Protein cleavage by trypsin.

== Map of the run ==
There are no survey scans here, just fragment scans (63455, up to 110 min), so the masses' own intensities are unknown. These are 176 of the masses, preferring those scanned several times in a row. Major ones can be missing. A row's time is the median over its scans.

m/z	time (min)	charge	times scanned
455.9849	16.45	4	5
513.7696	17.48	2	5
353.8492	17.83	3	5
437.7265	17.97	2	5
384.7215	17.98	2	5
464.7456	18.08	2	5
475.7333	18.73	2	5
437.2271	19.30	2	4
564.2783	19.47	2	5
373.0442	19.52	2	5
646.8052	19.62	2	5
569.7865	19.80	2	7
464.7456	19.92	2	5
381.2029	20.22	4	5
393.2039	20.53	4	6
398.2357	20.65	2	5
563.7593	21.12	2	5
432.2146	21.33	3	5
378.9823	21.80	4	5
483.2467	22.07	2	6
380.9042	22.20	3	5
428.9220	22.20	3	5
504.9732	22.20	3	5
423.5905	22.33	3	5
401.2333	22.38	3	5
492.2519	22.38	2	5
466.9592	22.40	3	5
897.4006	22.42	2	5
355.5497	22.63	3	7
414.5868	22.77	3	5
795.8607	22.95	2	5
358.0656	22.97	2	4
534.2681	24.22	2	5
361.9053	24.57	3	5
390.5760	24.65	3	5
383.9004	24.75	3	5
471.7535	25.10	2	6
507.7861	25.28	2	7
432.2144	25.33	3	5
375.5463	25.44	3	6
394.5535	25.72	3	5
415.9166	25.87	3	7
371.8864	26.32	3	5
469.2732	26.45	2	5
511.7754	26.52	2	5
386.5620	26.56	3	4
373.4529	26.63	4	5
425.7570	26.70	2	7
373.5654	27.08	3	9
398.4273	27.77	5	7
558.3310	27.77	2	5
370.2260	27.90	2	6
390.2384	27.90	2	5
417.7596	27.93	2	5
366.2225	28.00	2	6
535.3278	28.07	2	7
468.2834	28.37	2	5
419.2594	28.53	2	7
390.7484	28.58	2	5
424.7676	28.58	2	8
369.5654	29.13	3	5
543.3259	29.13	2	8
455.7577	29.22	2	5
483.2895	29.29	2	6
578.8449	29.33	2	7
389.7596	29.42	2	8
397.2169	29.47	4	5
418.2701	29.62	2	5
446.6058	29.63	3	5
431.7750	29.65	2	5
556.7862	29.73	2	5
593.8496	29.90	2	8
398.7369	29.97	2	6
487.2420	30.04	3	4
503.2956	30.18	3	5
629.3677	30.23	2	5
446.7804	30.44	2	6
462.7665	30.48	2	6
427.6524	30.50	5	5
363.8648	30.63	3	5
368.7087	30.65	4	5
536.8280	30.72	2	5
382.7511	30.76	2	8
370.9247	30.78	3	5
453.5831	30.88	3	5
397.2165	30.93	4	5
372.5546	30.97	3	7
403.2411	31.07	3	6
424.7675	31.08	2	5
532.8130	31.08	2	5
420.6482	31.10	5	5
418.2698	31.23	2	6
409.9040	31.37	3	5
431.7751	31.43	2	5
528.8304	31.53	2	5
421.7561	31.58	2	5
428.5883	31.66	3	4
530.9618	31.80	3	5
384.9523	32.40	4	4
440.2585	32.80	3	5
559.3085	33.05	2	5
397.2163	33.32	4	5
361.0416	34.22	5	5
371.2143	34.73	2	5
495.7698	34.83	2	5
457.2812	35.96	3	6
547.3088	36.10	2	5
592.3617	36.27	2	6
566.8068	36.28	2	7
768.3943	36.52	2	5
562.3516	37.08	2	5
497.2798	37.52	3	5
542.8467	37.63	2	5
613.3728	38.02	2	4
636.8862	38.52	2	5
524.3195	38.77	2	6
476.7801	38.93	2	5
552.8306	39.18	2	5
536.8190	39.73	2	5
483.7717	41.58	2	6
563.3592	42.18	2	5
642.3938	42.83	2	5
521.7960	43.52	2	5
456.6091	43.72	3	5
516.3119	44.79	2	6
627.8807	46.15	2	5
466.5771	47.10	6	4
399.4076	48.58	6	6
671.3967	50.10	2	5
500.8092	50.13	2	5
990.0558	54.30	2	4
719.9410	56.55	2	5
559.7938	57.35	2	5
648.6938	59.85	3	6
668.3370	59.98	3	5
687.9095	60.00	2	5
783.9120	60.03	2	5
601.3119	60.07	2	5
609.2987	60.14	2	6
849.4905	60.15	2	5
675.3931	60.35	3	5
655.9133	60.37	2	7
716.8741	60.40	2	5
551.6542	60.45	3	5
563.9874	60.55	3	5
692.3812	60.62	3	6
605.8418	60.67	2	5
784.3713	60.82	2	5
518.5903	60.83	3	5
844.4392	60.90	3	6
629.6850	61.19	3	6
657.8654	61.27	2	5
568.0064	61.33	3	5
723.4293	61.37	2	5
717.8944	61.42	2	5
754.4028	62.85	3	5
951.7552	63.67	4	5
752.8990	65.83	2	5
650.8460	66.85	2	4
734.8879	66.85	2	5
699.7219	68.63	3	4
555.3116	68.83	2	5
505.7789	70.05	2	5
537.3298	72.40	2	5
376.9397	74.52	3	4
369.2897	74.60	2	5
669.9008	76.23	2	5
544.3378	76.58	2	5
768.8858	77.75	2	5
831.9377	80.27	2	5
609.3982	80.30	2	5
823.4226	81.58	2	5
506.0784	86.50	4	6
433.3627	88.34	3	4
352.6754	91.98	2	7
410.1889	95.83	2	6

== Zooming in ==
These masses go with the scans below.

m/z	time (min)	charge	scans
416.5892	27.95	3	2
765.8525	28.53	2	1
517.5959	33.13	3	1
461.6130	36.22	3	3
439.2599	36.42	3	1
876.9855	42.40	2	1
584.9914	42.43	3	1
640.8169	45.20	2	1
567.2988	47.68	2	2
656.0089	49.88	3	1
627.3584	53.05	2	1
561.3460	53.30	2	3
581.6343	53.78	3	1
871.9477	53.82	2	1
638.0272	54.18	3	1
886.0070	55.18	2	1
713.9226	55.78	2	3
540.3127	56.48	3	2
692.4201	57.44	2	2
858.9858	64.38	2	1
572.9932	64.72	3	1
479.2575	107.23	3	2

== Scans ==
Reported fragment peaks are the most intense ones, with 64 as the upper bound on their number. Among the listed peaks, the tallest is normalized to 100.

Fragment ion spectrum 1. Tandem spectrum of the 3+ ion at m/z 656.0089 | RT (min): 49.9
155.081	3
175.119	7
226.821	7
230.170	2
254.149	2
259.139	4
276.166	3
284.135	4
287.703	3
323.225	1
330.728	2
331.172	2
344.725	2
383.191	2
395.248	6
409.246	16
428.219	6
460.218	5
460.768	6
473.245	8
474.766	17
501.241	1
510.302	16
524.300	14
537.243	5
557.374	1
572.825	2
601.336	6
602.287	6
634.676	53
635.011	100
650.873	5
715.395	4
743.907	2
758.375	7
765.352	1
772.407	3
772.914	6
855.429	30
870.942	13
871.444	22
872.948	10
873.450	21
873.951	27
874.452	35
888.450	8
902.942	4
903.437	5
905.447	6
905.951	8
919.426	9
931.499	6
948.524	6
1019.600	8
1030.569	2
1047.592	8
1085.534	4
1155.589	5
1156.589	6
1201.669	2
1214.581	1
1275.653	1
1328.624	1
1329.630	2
Best hit: (+304.21)-IRNEMVPGVEGGM(+15.99)TR
Reliability: secure
Fragment assignments: y1 +R = 175.119; y2 +T = 276.166; y5 +GGM(+15.99) = 537.243; y7 +VE = 765.352; y9 +PG = 919.426; y9++ = 460.218; b2++ +(+304.21)-IR = 287.703; b3++ +N = 344.725; b4++ +E = 409.246; b5 +M = 948.524; b5++ = 474.766; b6 +V = 1047.592; b6++ = 524.300; b7++ +P = 572.825; b8 +G = 1201.669; b8++ = 601.336; b9++ +V = 650.873; b10++ +E = 715.395; b11++ +G = 743.907; b12++ +G = 772.407; y2-NH3 = 259.139; y5-CH4SO = 473.245; y6-CH4SO = 602.287; y8-CH4SO = 758.375; y9-CH4SO = 855.429; y9-CH4SO++ = 428.219; y10-NH3++ = 501.241; y11-CH4SO = 1085.534; y12-CH4SO = 1214.581; y13-CH4SO = 1328.624; b2-NH3 = 557.374; b5-NH3 = 931.499; b6-NH3 = 1030.569; a6 = 1019.600; precursor-CH4SO+++ = 634.676; VPG internal = 254.149; PGVE internal = 383.191; precursor-CH4SO+++ isotope = 635.011; y13-CH4SO isotope = 1329.630

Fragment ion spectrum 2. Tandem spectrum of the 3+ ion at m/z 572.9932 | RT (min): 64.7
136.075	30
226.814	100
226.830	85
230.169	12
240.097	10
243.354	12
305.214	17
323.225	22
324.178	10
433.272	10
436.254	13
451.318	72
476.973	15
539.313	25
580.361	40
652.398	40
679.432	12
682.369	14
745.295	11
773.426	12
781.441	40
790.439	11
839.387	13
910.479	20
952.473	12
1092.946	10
Best hit: (+304.21)-SFIEEQVEK(+304.21)
Reliability: secure
Fragment assignments: y1 +K(+304.21) = 451.318; y2 +E = 580.361; y3 +V = 679.432; b2 +(+304.21)-SF = 539.313; b3 +I = 652.398; b4 +E = 781.441; b5 +E = 910.479; whole tag = 305.214

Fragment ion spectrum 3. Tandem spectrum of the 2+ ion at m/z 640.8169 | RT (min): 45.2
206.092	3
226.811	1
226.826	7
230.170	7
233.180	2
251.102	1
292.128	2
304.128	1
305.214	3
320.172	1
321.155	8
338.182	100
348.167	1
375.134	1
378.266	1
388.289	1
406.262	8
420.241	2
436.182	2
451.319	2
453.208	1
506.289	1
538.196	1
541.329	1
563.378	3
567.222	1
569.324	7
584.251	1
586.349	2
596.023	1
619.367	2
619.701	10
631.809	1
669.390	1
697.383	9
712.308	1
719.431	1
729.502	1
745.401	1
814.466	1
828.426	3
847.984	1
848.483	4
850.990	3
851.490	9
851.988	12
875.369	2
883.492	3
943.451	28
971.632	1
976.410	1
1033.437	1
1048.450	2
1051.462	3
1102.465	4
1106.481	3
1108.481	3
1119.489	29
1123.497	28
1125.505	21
Best hit: (+304.21)-TYQMDYR
Reliability: secure
Fragment assignments: y2 +YR = 338.182; y3 +D = 453.208; y4 +M = 584.251; y5 +Q = 712.308; y6 +Y = 875.369; b1 +(+304.21)-T = 406.262; b2 +Y = 569.324; b3 +Q = 697.383; b4 +M = 828.426; b5 +D = 943.451; y2-H2O = 320.172; y2-NH3 = 321.155; y3-NH3 = 436.182; y4-NH3 = 567.222; a1 = 378.266; a2 = 541.329; a3 = 669.390; precursor-H2O++ = 631.809; YQ internal = 292.128; QMD internal = 375.134; YQMD internal = 538.196; whole tag = 305.214

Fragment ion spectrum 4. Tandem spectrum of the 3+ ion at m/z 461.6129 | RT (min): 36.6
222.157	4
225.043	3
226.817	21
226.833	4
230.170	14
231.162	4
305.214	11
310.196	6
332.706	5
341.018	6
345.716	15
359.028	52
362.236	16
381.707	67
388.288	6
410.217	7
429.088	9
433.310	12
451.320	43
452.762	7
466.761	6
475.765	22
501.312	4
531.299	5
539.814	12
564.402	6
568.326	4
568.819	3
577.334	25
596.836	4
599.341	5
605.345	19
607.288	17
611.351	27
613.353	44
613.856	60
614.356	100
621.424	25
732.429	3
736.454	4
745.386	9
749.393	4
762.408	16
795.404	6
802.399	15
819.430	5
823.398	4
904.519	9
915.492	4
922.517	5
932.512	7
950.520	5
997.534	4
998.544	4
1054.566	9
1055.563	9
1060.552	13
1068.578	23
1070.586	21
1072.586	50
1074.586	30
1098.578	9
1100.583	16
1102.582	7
Best hit: (+304.21)-RGEN(+0.98)GLK(+304.21)
Reliability: secure
Fragment assignments: y1 +K(+304.21) = 451.320; y2 +L = 564.402; y3 +G = 621.424; y4 +N(+0.98) = 736.454; y6 +GE = 922.517; b1++ +(+304.21)-R = 231.162; b4 +GEN(+0.98) = 762.408; b4++ = 381.707; b5 +G = 819.430; b5++ = 410.217; b6 +L = 932.512; b6++ = 466.761; y1-H2O = 433.310; y6-H2O++ = 452.762; b2-NH3 = 501.312; b4-NH3 = 745.386; b5-NH3 = 802.399; b6-NH3 = 915.492; a6 = 904.519; whole tag = 305.214

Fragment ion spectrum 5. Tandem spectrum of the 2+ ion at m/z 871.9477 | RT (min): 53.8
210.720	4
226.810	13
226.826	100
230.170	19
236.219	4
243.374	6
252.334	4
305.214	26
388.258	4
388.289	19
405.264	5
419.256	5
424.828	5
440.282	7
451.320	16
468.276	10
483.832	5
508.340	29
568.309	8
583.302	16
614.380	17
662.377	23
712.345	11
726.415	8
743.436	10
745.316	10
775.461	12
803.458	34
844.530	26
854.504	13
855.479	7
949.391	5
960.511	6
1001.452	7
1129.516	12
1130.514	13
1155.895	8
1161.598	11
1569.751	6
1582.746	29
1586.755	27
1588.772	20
Best hit: (+304.21)-YDEASMQYK(+304.21)
Reliability: secure
Fragment assignments: y1 +K(+304.21) = 451.320; y2 +Y = 614.380; y5 +SMQ = 960.511; b1 +(+304.21)-Y = 468.276; b2 +D = 583.302; b3 +E = 712.345; b6 +ASM = 1001.452; b7 +Q = 1129.516; a1 = 440.282; whole tag = 305.214; b7 isotope = 1130.514

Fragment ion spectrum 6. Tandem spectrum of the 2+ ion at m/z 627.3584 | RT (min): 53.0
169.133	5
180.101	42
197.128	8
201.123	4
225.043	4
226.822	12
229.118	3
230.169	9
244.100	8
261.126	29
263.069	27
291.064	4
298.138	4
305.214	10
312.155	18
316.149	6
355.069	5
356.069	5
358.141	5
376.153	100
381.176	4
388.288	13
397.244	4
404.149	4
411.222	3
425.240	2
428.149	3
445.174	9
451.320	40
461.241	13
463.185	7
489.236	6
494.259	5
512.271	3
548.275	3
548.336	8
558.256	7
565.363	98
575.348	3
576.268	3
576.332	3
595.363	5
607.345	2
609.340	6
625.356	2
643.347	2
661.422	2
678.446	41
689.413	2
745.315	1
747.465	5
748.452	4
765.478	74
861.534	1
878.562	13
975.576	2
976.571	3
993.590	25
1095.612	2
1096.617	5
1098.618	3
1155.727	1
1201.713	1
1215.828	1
Best hit: LM(+15.99)DLSINK(+304.21)
Reliability: secure
Fragment assignments: y1 +K(+304.21) = 451.320; y2 +N = 565.363; y3 +I = 678.446; y4 +S = 765.478; y5 +L = 878.562; y6 +D = 993.590; b2 +LM(+15.99) = 261.126; b3 +D = 376.153; b4 +L = 489.236; b5 +S = 576.268; y2-NH3 = 548.336; y3-NH3 = 661.422; y4-H2O = 747.465; y4-NH3 = 748.452; y5-NH3 = 861.534; y6-H2O = 975.576; y6-NH3 = 976.571; b2-CH4SO = 197.128; b3-CH4SO = 312.155; b3-H2O = 358.141; b4-CH4SO = 425.240; b5-CH4SO = 512.271; b5-H2O = 558.256; b6-CH4SO = 625.356; a4 = 461.241; a5 = 548.275; precursor-CH4SO++ = 595.363; LS internal = 201.123; DL internal = 229.118; M(+15.99)D internal = 263.069; DLS-H2O internal = 298.138; DLS internal = 316.149; M(+15.99)DLS internal = 463.185; whole tag = 305.214

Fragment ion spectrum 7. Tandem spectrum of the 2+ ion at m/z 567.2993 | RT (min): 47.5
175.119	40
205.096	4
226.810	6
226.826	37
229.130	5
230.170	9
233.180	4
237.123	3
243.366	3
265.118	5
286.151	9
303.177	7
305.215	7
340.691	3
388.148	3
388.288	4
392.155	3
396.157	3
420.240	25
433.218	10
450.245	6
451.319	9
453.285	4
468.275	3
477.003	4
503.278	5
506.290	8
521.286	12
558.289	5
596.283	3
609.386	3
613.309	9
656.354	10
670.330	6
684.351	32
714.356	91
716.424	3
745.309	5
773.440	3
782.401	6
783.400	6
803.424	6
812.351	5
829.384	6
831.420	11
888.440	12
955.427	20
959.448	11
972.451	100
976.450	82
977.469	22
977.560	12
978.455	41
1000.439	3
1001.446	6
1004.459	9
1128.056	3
Best hit: (+304.21)-DTYFGAR
Reliability: secure
Fragment assignments: y1 +R = 175.119; y3 +GA = 303.177; y4 +F = 450.245; y5 +Y = 613.309; y6 +T = 714.356; b1 +(+304.21)-D = 420.240; b2 +T = 521.286; b3 +Y = 684.351; b4 +F = 831.420; b5 +G = 888.440; y2-NH3 = 229.130; y3-NH3 = 286.151; y4-NH3 = 433.218; y5-NH3 = 596.283; b2-H2O = 503.278; a3 = 656.354; a4 = 803.424; precursor-H2O++ = 558.289; whole tag = 305.215

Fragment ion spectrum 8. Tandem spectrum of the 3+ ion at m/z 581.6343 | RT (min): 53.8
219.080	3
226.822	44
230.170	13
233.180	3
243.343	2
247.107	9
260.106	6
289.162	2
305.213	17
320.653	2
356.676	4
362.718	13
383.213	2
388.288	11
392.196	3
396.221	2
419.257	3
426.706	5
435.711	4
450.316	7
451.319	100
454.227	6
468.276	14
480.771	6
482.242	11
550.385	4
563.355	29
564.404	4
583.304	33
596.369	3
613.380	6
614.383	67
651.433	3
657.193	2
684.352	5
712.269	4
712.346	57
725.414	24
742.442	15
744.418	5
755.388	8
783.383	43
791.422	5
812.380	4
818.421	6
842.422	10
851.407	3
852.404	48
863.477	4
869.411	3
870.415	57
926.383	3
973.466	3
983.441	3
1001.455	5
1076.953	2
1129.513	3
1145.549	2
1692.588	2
Same neutral mass as scan 5, in a different charge state and at about the same time. Shared peaks include scan 5's b1, b2, b3, b6, b7, y1 and y2.
Best hit: (+304.21)-YDEASMQYK(+304.21)
Reliability: secure
Fragment assignments: y1 +K(+304.21) = 451.319; y2 +Y = 614.383; y3 +Q = 742.442; b1 +(+304.21)-Y = 468.276; b2 +D = 583.304; b3 +E = 712.346; b4 +A = 783.383; b5 +S = 870.415; b6 +M = 1001.455; b7 +Q = 1129.513; y2-H2O = 596.369; y3-NH3 = 725.414; b5-H2O = 852.404; b6-H2O = 983.441; a3 = 684.352; a4 = 755.388; a5 = 842.422; a6 = 973.466; SM internal = 219.080; MQ internal = 260.106; whole tag = 305.213

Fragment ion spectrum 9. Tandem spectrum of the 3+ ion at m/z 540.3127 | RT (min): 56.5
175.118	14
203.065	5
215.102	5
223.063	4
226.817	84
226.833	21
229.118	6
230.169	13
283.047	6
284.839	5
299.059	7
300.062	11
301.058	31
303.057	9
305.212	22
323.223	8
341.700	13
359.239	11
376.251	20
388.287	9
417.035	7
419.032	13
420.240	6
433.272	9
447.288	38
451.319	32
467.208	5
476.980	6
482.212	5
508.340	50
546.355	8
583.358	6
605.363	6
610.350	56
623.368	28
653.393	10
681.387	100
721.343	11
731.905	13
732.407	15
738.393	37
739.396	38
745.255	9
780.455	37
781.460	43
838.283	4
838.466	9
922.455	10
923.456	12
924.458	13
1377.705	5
Best hit: (+304.21)-AAYAVVDDGK(+304.21) picked at isotope +2
Reliability: secure
Fragment assignments: y1 +K(+304.21) = 451.319; y2 +G = 508.340; y3 +D = 623.368; y4 +D = 738.393; b1 +(+304.21)-A = 376.251; b2 +A = 447.288; b3 +Y = 610.350; b4 +A = 681.387; b5 +V = 780.455; a4 = 653.393; VD internal = 215.102; whole tag = 305.212; y4 isotope = 739.396; b5 isotope = 781.460

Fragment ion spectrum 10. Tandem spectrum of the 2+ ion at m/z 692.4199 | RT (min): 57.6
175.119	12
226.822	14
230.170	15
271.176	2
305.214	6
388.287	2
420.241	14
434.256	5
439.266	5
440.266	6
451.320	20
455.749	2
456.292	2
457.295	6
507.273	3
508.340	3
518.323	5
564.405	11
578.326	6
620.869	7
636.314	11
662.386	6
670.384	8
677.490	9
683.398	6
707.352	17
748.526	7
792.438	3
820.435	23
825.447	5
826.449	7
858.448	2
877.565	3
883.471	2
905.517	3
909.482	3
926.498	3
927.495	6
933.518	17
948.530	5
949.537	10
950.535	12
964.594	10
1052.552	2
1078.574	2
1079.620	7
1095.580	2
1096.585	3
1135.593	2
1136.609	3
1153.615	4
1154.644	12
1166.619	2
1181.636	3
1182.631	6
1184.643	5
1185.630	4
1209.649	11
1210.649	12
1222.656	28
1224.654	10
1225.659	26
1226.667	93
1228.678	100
Best hit: (+304.21)-DSEALLK(+304.21)
Reliability: secure
Fragment assignments: y1 +K(+304.21) = 451.320; y2 +L = 564.405; y3 +L = 677.490; y4 +A = 748.526; y5 +E = 877.565; y6 +S = 964.594; b1 +(+304.21)-D = 420.241; b2 +S = 507.273; b3 +E = 636.314; b4 +A = 707.352; b5 +L = 820.435; b6 +L = 933.518; a5 = 792.438; whole tag = 305.214

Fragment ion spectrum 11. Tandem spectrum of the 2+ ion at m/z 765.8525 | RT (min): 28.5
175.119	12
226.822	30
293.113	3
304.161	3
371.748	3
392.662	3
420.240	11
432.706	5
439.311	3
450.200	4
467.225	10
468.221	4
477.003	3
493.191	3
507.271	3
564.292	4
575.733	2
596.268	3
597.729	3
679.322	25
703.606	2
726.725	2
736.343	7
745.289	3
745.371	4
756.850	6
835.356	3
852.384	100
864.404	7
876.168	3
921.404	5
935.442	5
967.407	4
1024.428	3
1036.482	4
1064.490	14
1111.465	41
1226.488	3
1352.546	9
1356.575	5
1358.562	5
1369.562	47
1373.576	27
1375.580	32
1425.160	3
Best hit: (+304.21)-DSGN(+0.98)GQAEYER
Reliability: secure
Fragment assignments: y1 +R = 175.119; y2 +E = 304.161; y3 +Y = 467.225; y4 +E = 596.268; y7 +GQA = 852.384; y8 +N(+0.98) = 967.407; y9 +G = 1024.428; y10 +S = 1111.465; b1 +(+304.21)-D = 420.240; b2 +S = 507.271; b3 +G = 564.292; b4 +N(+0.98) = 679.322; b5 +G = 736.343; b6 +Q = 864.404; b7 +A = 935.442; b8 +E = 1064.490; b10 +YE = 1356.575; y3-NH3 = 450.200; y7-NH3 = 835.356; a8 = 1036.482; precursor-H2O++ = 756.850; EY internal = 293.113; AEYE internal = 493.191

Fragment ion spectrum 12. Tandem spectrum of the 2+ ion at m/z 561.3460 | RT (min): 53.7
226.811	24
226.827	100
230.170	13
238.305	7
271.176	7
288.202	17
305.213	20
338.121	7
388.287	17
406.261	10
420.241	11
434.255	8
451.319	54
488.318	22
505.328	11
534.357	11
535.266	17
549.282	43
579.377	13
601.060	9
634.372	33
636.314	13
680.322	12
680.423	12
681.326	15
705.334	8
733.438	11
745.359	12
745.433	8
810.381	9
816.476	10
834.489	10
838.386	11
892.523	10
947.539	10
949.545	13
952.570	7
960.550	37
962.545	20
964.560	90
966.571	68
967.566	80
Best hit: (+304.21)-TVEVTLR
Reliability: probable
Fragment assignments: y2 +LR = 288.202; y4 +VT = 488.318; b1 +(+304.21)-T = 406.261; b2 +V = 505.328; b3 +E = 634.372; b4 +V = 733.438; b5 +T = 834.489; y2-NH3 = 271.176; b5-H2O = 816.476; whole tag = 305.213

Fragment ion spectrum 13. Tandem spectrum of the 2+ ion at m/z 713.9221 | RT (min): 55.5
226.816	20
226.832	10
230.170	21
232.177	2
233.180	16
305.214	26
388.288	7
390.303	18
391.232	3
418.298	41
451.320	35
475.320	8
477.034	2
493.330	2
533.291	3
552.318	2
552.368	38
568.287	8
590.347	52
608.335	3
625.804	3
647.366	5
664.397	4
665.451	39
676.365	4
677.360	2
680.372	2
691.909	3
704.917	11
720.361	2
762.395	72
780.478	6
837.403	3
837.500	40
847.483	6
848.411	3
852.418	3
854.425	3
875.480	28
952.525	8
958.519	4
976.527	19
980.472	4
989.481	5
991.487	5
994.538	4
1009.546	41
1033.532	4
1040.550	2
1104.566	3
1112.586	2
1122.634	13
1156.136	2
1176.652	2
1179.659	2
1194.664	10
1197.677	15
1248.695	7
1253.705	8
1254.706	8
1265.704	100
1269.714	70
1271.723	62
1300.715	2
Best hit: (+304.21)-LGDGDITK(+304.21)
Reliability: secure
Fragment assignments: y1 +K(+304.21) = 451.320; y2 +T = 552.368; y3 +I = 665.451; y4 +D = 780.478; y5 +G = 837.500; y6 +D = 952.525; y7 +G = 1009.546; b1 +(+304.21)-L = 418.298; b2 +G = 475.320; b3 +D = 590.347; b4 +G = 647.366; b5 +D = 762.395; b6 +I = 875.480; b7 +T = 976.527; b7-H2O = 958.519; a1 = 390.303; a6 = 847.483; precursor-H2O++ = 704.917; whole tag = 305.214

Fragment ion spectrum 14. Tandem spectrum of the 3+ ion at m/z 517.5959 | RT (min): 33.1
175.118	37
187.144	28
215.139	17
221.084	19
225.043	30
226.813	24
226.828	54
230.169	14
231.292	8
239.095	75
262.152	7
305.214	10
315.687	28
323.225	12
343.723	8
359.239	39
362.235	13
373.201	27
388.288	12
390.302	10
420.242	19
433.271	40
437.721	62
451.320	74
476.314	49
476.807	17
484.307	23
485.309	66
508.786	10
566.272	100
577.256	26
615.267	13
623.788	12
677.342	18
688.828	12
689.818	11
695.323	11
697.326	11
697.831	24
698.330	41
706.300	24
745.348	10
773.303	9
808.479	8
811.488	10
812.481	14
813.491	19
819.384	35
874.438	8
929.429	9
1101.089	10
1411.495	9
Best hit: (+304.21)-N(+0.98)AADEDRDALR
Reliability: secure
Fragment assignments: y1 +R = 175.118; y3 +AL = 359.239; y5++ +RD = 315.687; y6++ +D = 373.201; y7 +E = 874.438; y7++ = 437.721; y10++ +AAD = 566.272; b1 +(+304.21)-N(+0.98) = 420.242; b4 +AAD = 677.342; b10++ = 688.828; whole tag = 305.214

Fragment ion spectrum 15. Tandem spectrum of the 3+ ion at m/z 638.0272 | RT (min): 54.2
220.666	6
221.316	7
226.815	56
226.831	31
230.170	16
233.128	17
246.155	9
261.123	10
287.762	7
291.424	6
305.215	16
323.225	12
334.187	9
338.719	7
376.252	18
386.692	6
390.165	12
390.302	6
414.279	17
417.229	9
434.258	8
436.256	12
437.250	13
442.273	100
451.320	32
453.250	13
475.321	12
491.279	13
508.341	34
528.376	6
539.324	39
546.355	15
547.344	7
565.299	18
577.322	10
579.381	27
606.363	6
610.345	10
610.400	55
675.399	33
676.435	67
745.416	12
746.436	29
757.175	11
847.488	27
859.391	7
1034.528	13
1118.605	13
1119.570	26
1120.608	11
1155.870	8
Best hit: (+304.21)-AVAEATPYEPAGK(+304.21)
Reliability: secure
Fragment assignments: y1 +K(+304.21) = 451.320; y2 +G = 508.341; y3 +A = 579.381; y4 +P = 676.435; y4++ = 338.719; b1 +(+304.21)-A = 376.252; b2 +V = 475.321; b3 +A = 546.355; b4 +E = 675.399; b5 +A = 746.436; b6 +T = 847.488; y9-H2O++ = 610.345; PYE internal = 390.165; whole tag = 305.215

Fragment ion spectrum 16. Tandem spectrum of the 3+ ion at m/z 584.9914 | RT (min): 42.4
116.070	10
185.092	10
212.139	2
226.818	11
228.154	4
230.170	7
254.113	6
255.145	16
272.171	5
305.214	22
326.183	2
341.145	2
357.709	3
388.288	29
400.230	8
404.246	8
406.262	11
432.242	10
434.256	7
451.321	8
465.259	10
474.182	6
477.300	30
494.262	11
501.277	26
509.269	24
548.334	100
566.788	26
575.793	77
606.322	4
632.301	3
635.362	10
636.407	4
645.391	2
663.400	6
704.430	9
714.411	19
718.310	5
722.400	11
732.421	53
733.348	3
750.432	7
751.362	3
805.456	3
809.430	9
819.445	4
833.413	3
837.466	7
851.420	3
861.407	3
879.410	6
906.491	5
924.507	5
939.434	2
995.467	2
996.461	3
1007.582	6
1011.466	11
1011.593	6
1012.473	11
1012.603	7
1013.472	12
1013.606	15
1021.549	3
Best hit: (+304.21)-TAAPSPSSSDK(+304.21)P
Reliability: secure
Fragment assignments: y1 +P = 116.070; y3 +DK(+304.21) = 663.400; y4 +S = 750.432; y5 +S = 837.466; y7 +PS = 1021.549; b1 +(+304.21)-T = 406.262; b2 +A = 477.300; b3 +A = 548.334; b4 +P = 645.391; b5 +S = 732.421; b11++ = 819.445; y6-H2O = 906.491; b5-H2O = 714.411; a5 = 704.430; PSSSD internal = 474.182; SSDK(+304.21) internal = 722.400; whole tag = 305.214

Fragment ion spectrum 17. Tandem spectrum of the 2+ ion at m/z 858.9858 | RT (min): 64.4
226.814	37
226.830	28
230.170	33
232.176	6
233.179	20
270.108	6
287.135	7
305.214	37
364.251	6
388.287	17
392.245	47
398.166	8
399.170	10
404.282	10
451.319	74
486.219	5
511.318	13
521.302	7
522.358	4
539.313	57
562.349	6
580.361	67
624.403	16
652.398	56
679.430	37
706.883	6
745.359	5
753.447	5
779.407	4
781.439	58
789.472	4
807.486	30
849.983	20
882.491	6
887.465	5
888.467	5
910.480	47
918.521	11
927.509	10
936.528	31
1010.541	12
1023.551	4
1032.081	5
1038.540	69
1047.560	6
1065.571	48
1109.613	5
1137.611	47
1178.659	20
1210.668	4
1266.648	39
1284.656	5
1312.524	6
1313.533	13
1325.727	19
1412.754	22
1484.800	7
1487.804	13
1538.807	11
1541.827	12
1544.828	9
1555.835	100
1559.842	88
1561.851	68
The same neutral mass as scan 2, in a different charge state and at about the same time. The peaks in common include that scan's b2, b3, b4, b5, y1, y2 and y3.
Best hit: (+304.21)-SFIEEQVEK(+304.21)
Reliability: secure
Fragment assignments: y1 +K(+304.21) = 451.319; y2 +E = 580.361; y3 +V = 679.430; y4 +Q = 807.486; y5 +E = 936.528; y6 +E = 1065.571; y7 +I = 1178.659; y8 +F = 1325.727; b1 +(+304.21)-S = 392.245; b2 +F = 539.313; b3 +I = 652.398; b4 +E = 781.439; b5 +E = 910.480; b6 +Q = 1038.540; b7 +V = 1137.611; b8 +E = 1266.648; y2-H2O = 562.349; y4-H2O = 789.472; y5-H2O = 918.521; y6-H2O = 1047.560; b2-H2O = 521.302; a1 = 364.251; a2 = 511.318; a3 = 624.403; a4 = 753.447; a5 = 882.491; a6 = 1010.541; a7 = 1109.613; precursor-H2O++ = 849.983; EEQV internal = 486.219; whole tag = 305.214

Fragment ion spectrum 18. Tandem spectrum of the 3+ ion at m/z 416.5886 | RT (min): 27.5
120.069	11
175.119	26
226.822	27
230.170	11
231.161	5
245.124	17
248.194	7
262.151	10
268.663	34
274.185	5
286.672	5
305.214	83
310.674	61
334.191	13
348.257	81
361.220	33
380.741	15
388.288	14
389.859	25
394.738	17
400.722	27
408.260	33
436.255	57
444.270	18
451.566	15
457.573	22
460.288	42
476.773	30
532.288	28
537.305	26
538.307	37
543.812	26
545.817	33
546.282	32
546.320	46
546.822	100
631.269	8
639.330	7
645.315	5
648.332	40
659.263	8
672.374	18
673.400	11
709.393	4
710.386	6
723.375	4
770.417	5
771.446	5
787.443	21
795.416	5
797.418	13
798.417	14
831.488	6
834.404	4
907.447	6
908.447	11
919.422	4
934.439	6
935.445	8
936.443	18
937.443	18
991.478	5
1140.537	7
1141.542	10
Best hit: (+304.21)-RNNVVVSR
Reliability: secure
Fragment assignments: y1 +R = 175.119; y2 +S = 262.151; y3 +V = 361.220; y4 +V = 460.288; y6 +NV = 673.400; y7 +N = 787.443; b1++ +(+304.21)-R = 231.161; b4++ +NNV = 394.738; b5++ +V = 444.270; y2-NH3 = 245.124; y7-NH3 = 770.417; b3-NH3 = 672.374; b4-NH3 = 771.446; whole tag = 305.214

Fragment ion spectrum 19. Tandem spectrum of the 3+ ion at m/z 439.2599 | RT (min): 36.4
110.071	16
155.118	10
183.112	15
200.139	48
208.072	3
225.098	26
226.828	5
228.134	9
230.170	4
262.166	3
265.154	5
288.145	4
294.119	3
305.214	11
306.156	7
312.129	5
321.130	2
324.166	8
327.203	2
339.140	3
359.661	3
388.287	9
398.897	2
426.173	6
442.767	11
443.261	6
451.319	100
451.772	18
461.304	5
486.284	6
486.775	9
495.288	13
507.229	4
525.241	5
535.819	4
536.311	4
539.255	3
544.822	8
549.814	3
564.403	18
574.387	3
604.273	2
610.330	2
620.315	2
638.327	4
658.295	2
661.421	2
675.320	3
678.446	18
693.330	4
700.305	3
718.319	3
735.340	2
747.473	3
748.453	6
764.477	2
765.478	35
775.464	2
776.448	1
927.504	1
Best hit: NLVSHSNIK(+304.21)
Reliability: secure
Fragment assignments: y1 +K(+304.21) = 451.319; y2 +I = 564.403; y3 +N = 678.446; y4 +S = 765.478; y5++ +H = 451.772; y6++ +S = 495.288; y7++ +V = 544.822; b2 +NL = 228.134; b3 +V = 327.203; b6 +SHS = 638.327; y3-NH3 = 661.421; y4-H2O = 747.473; y4-NH3 = 748.453; y5-H2O++ = 442.767; y5-NH3++ = 443.261; y6-H2O++ = 486.284; y6-NH3++ = 486.775; y7-H2O++ = 535.819; y7-NH3++ = 536.311; b6-H2O = 620.315; b7-NH3 = 735.340; a2 = 200.139; a6 = 610.330; SH internal = 225.098; SHS-H2O internal = 294.119; VSH-H2O internal = 306.156; SHS internal = 312.129; HSN-H2O internal = 321.130; VSH internal = 324.166; HSN internal = 339.140; SHSN internal = 426.173; imm H = 110.071; whole tag = 305.214

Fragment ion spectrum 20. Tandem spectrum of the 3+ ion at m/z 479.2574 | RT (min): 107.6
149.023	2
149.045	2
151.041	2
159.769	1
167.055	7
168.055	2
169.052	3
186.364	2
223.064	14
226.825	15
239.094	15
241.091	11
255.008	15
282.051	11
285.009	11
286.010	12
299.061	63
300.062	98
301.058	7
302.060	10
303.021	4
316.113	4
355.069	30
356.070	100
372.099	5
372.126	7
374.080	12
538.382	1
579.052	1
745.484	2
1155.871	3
Best hit: none found

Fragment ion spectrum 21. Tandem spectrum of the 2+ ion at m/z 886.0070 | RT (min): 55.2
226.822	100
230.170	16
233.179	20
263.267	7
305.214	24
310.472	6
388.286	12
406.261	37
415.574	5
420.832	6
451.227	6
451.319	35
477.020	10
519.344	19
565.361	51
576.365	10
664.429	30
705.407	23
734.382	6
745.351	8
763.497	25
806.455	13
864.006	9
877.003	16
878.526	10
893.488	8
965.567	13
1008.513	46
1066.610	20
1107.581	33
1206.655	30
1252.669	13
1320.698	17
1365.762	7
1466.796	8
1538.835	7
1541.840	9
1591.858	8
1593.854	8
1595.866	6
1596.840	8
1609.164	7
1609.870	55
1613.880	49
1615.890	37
Best hit: (+304.21)-TLGETSDVVNK(+304.21)
Reliability: secure
Fragment assignments: y1 +K(+304.21) = 451.319; y2 +N = 565.361; y3 +V = 664.429; y4 +V = 763.497; y5 +D = 878.526; y7 +TS = 1066.610; y9 +GE = 1252.669; y10 +L = 1365.762; b1 +(+304.21)-T = 406.261; b2 +L = 519.344; b3 +G = 576.365; b4 +E = 705.407; b5 +T = 806.455; b6 +S = 893.488; b7 +D = 1008.513; b8 +V = 1107.581; b9 +V = 1206.655; b10 +N = 1320.698; precursor-H2O++ = 877.003; whole tag = 305.214

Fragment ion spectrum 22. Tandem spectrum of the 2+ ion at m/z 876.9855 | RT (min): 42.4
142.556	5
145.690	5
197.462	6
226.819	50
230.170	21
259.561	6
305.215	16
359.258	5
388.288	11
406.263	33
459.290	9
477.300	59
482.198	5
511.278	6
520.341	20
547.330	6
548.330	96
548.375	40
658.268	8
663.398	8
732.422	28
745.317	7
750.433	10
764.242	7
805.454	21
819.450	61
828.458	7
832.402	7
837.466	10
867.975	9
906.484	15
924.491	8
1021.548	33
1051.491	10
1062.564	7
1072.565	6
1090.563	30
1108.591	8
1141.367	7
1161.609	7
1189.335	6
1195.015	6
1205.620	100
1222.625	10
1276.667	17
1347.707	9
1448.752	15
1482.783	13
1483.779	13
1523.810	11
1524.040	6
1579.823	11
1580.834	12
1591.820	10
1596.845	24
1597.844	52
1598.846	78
The same neutral mass as scan 16, in a different charge state and at about the same time. Recurring here: scan 16's b2, b3, b5, b11++, y3, y4, y5 and y7.
Best hit: (+304.21)-TAAPSPSSSDK(+304.21)P
Reliability: secure
Fragment assignments: y2 +K(+304.21)P = 548.375; y3 +D = 663.398; y4 +S = 750.433; y5 +S = 837.466; y6 +S = 924.491; y7 +P = 1021.548; y7++ = 511.278; y8 +S = 1108.591; y10 +AP = 1276.667; y11 +A = 1347.707; b1 +(+304.21)-T = 406.263; b2 +A = 477.300; b3 +A = 548.330; b5 +PS = 732.422; b9 = 1090.563; b11++ +DK(+304.21) = 819.450; y6-H2O = 906.484; b2-H2O = 459.290; b9-H2O = 1072.565; a3 = 520.341; precursor-H2O++ = 867.975; whole tag = 305.215

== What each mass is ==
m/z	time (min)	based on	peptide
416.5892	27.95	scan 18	(+304.21)-RNNVVVSR
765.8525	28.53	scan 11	(+304.21)-DSGN(+0.98)GQAEYER
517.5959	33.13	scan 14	(+304.21)-N(+0.98)AADEDRDALR
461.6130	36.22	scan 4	(+304.21)-RGEN(+0.98)GLK(+304.21)
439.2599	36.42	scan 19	NLVSHSNIK(+304.21)
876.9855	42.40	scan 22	(+304.21)-TAAPSPSSSDK(+304.21)P
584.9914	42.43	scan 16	(+304.21)-TAAPSPSSSDK(+304.21)P
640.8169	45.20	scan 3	(+304.21)-TYQMDYR
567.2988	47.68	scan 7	(+304.21)-DTYFGAR
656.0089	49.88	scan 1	(+304.21)-IRNEMVPGVEGGM(+15.99)TR
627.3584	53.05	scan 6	LM(+15.99)DLSINK(+304.21)
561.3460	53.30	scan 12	(+304.21)-TVEVTLR
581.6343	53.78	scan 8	(+304.21)-YDEASMQYK(+304.21)
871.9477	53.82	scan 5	(+304.21)-YDEASMQYK(+304.21)
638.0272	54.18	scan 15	(+304.21)-AVAEATPYEPAGK(+304.21)
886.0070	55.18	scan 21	(+304.21)-TLGETSDVVNK(+304.21)
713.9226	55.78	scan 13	(+304.21)-LGDGDITK(+304.21)
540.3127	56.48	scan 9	(+304.21)-AAYAVVDDGK(+304.21) picked at isotope +2
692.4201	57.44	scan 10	(+304.21)-DSEALLK(+304.21)
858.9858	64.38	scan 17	(+304.21)-SFIEEQVEK(+304.21)
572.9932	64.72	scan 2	(+304.21)-SFIEEQVEK(+304.21)
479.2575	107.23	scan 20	no label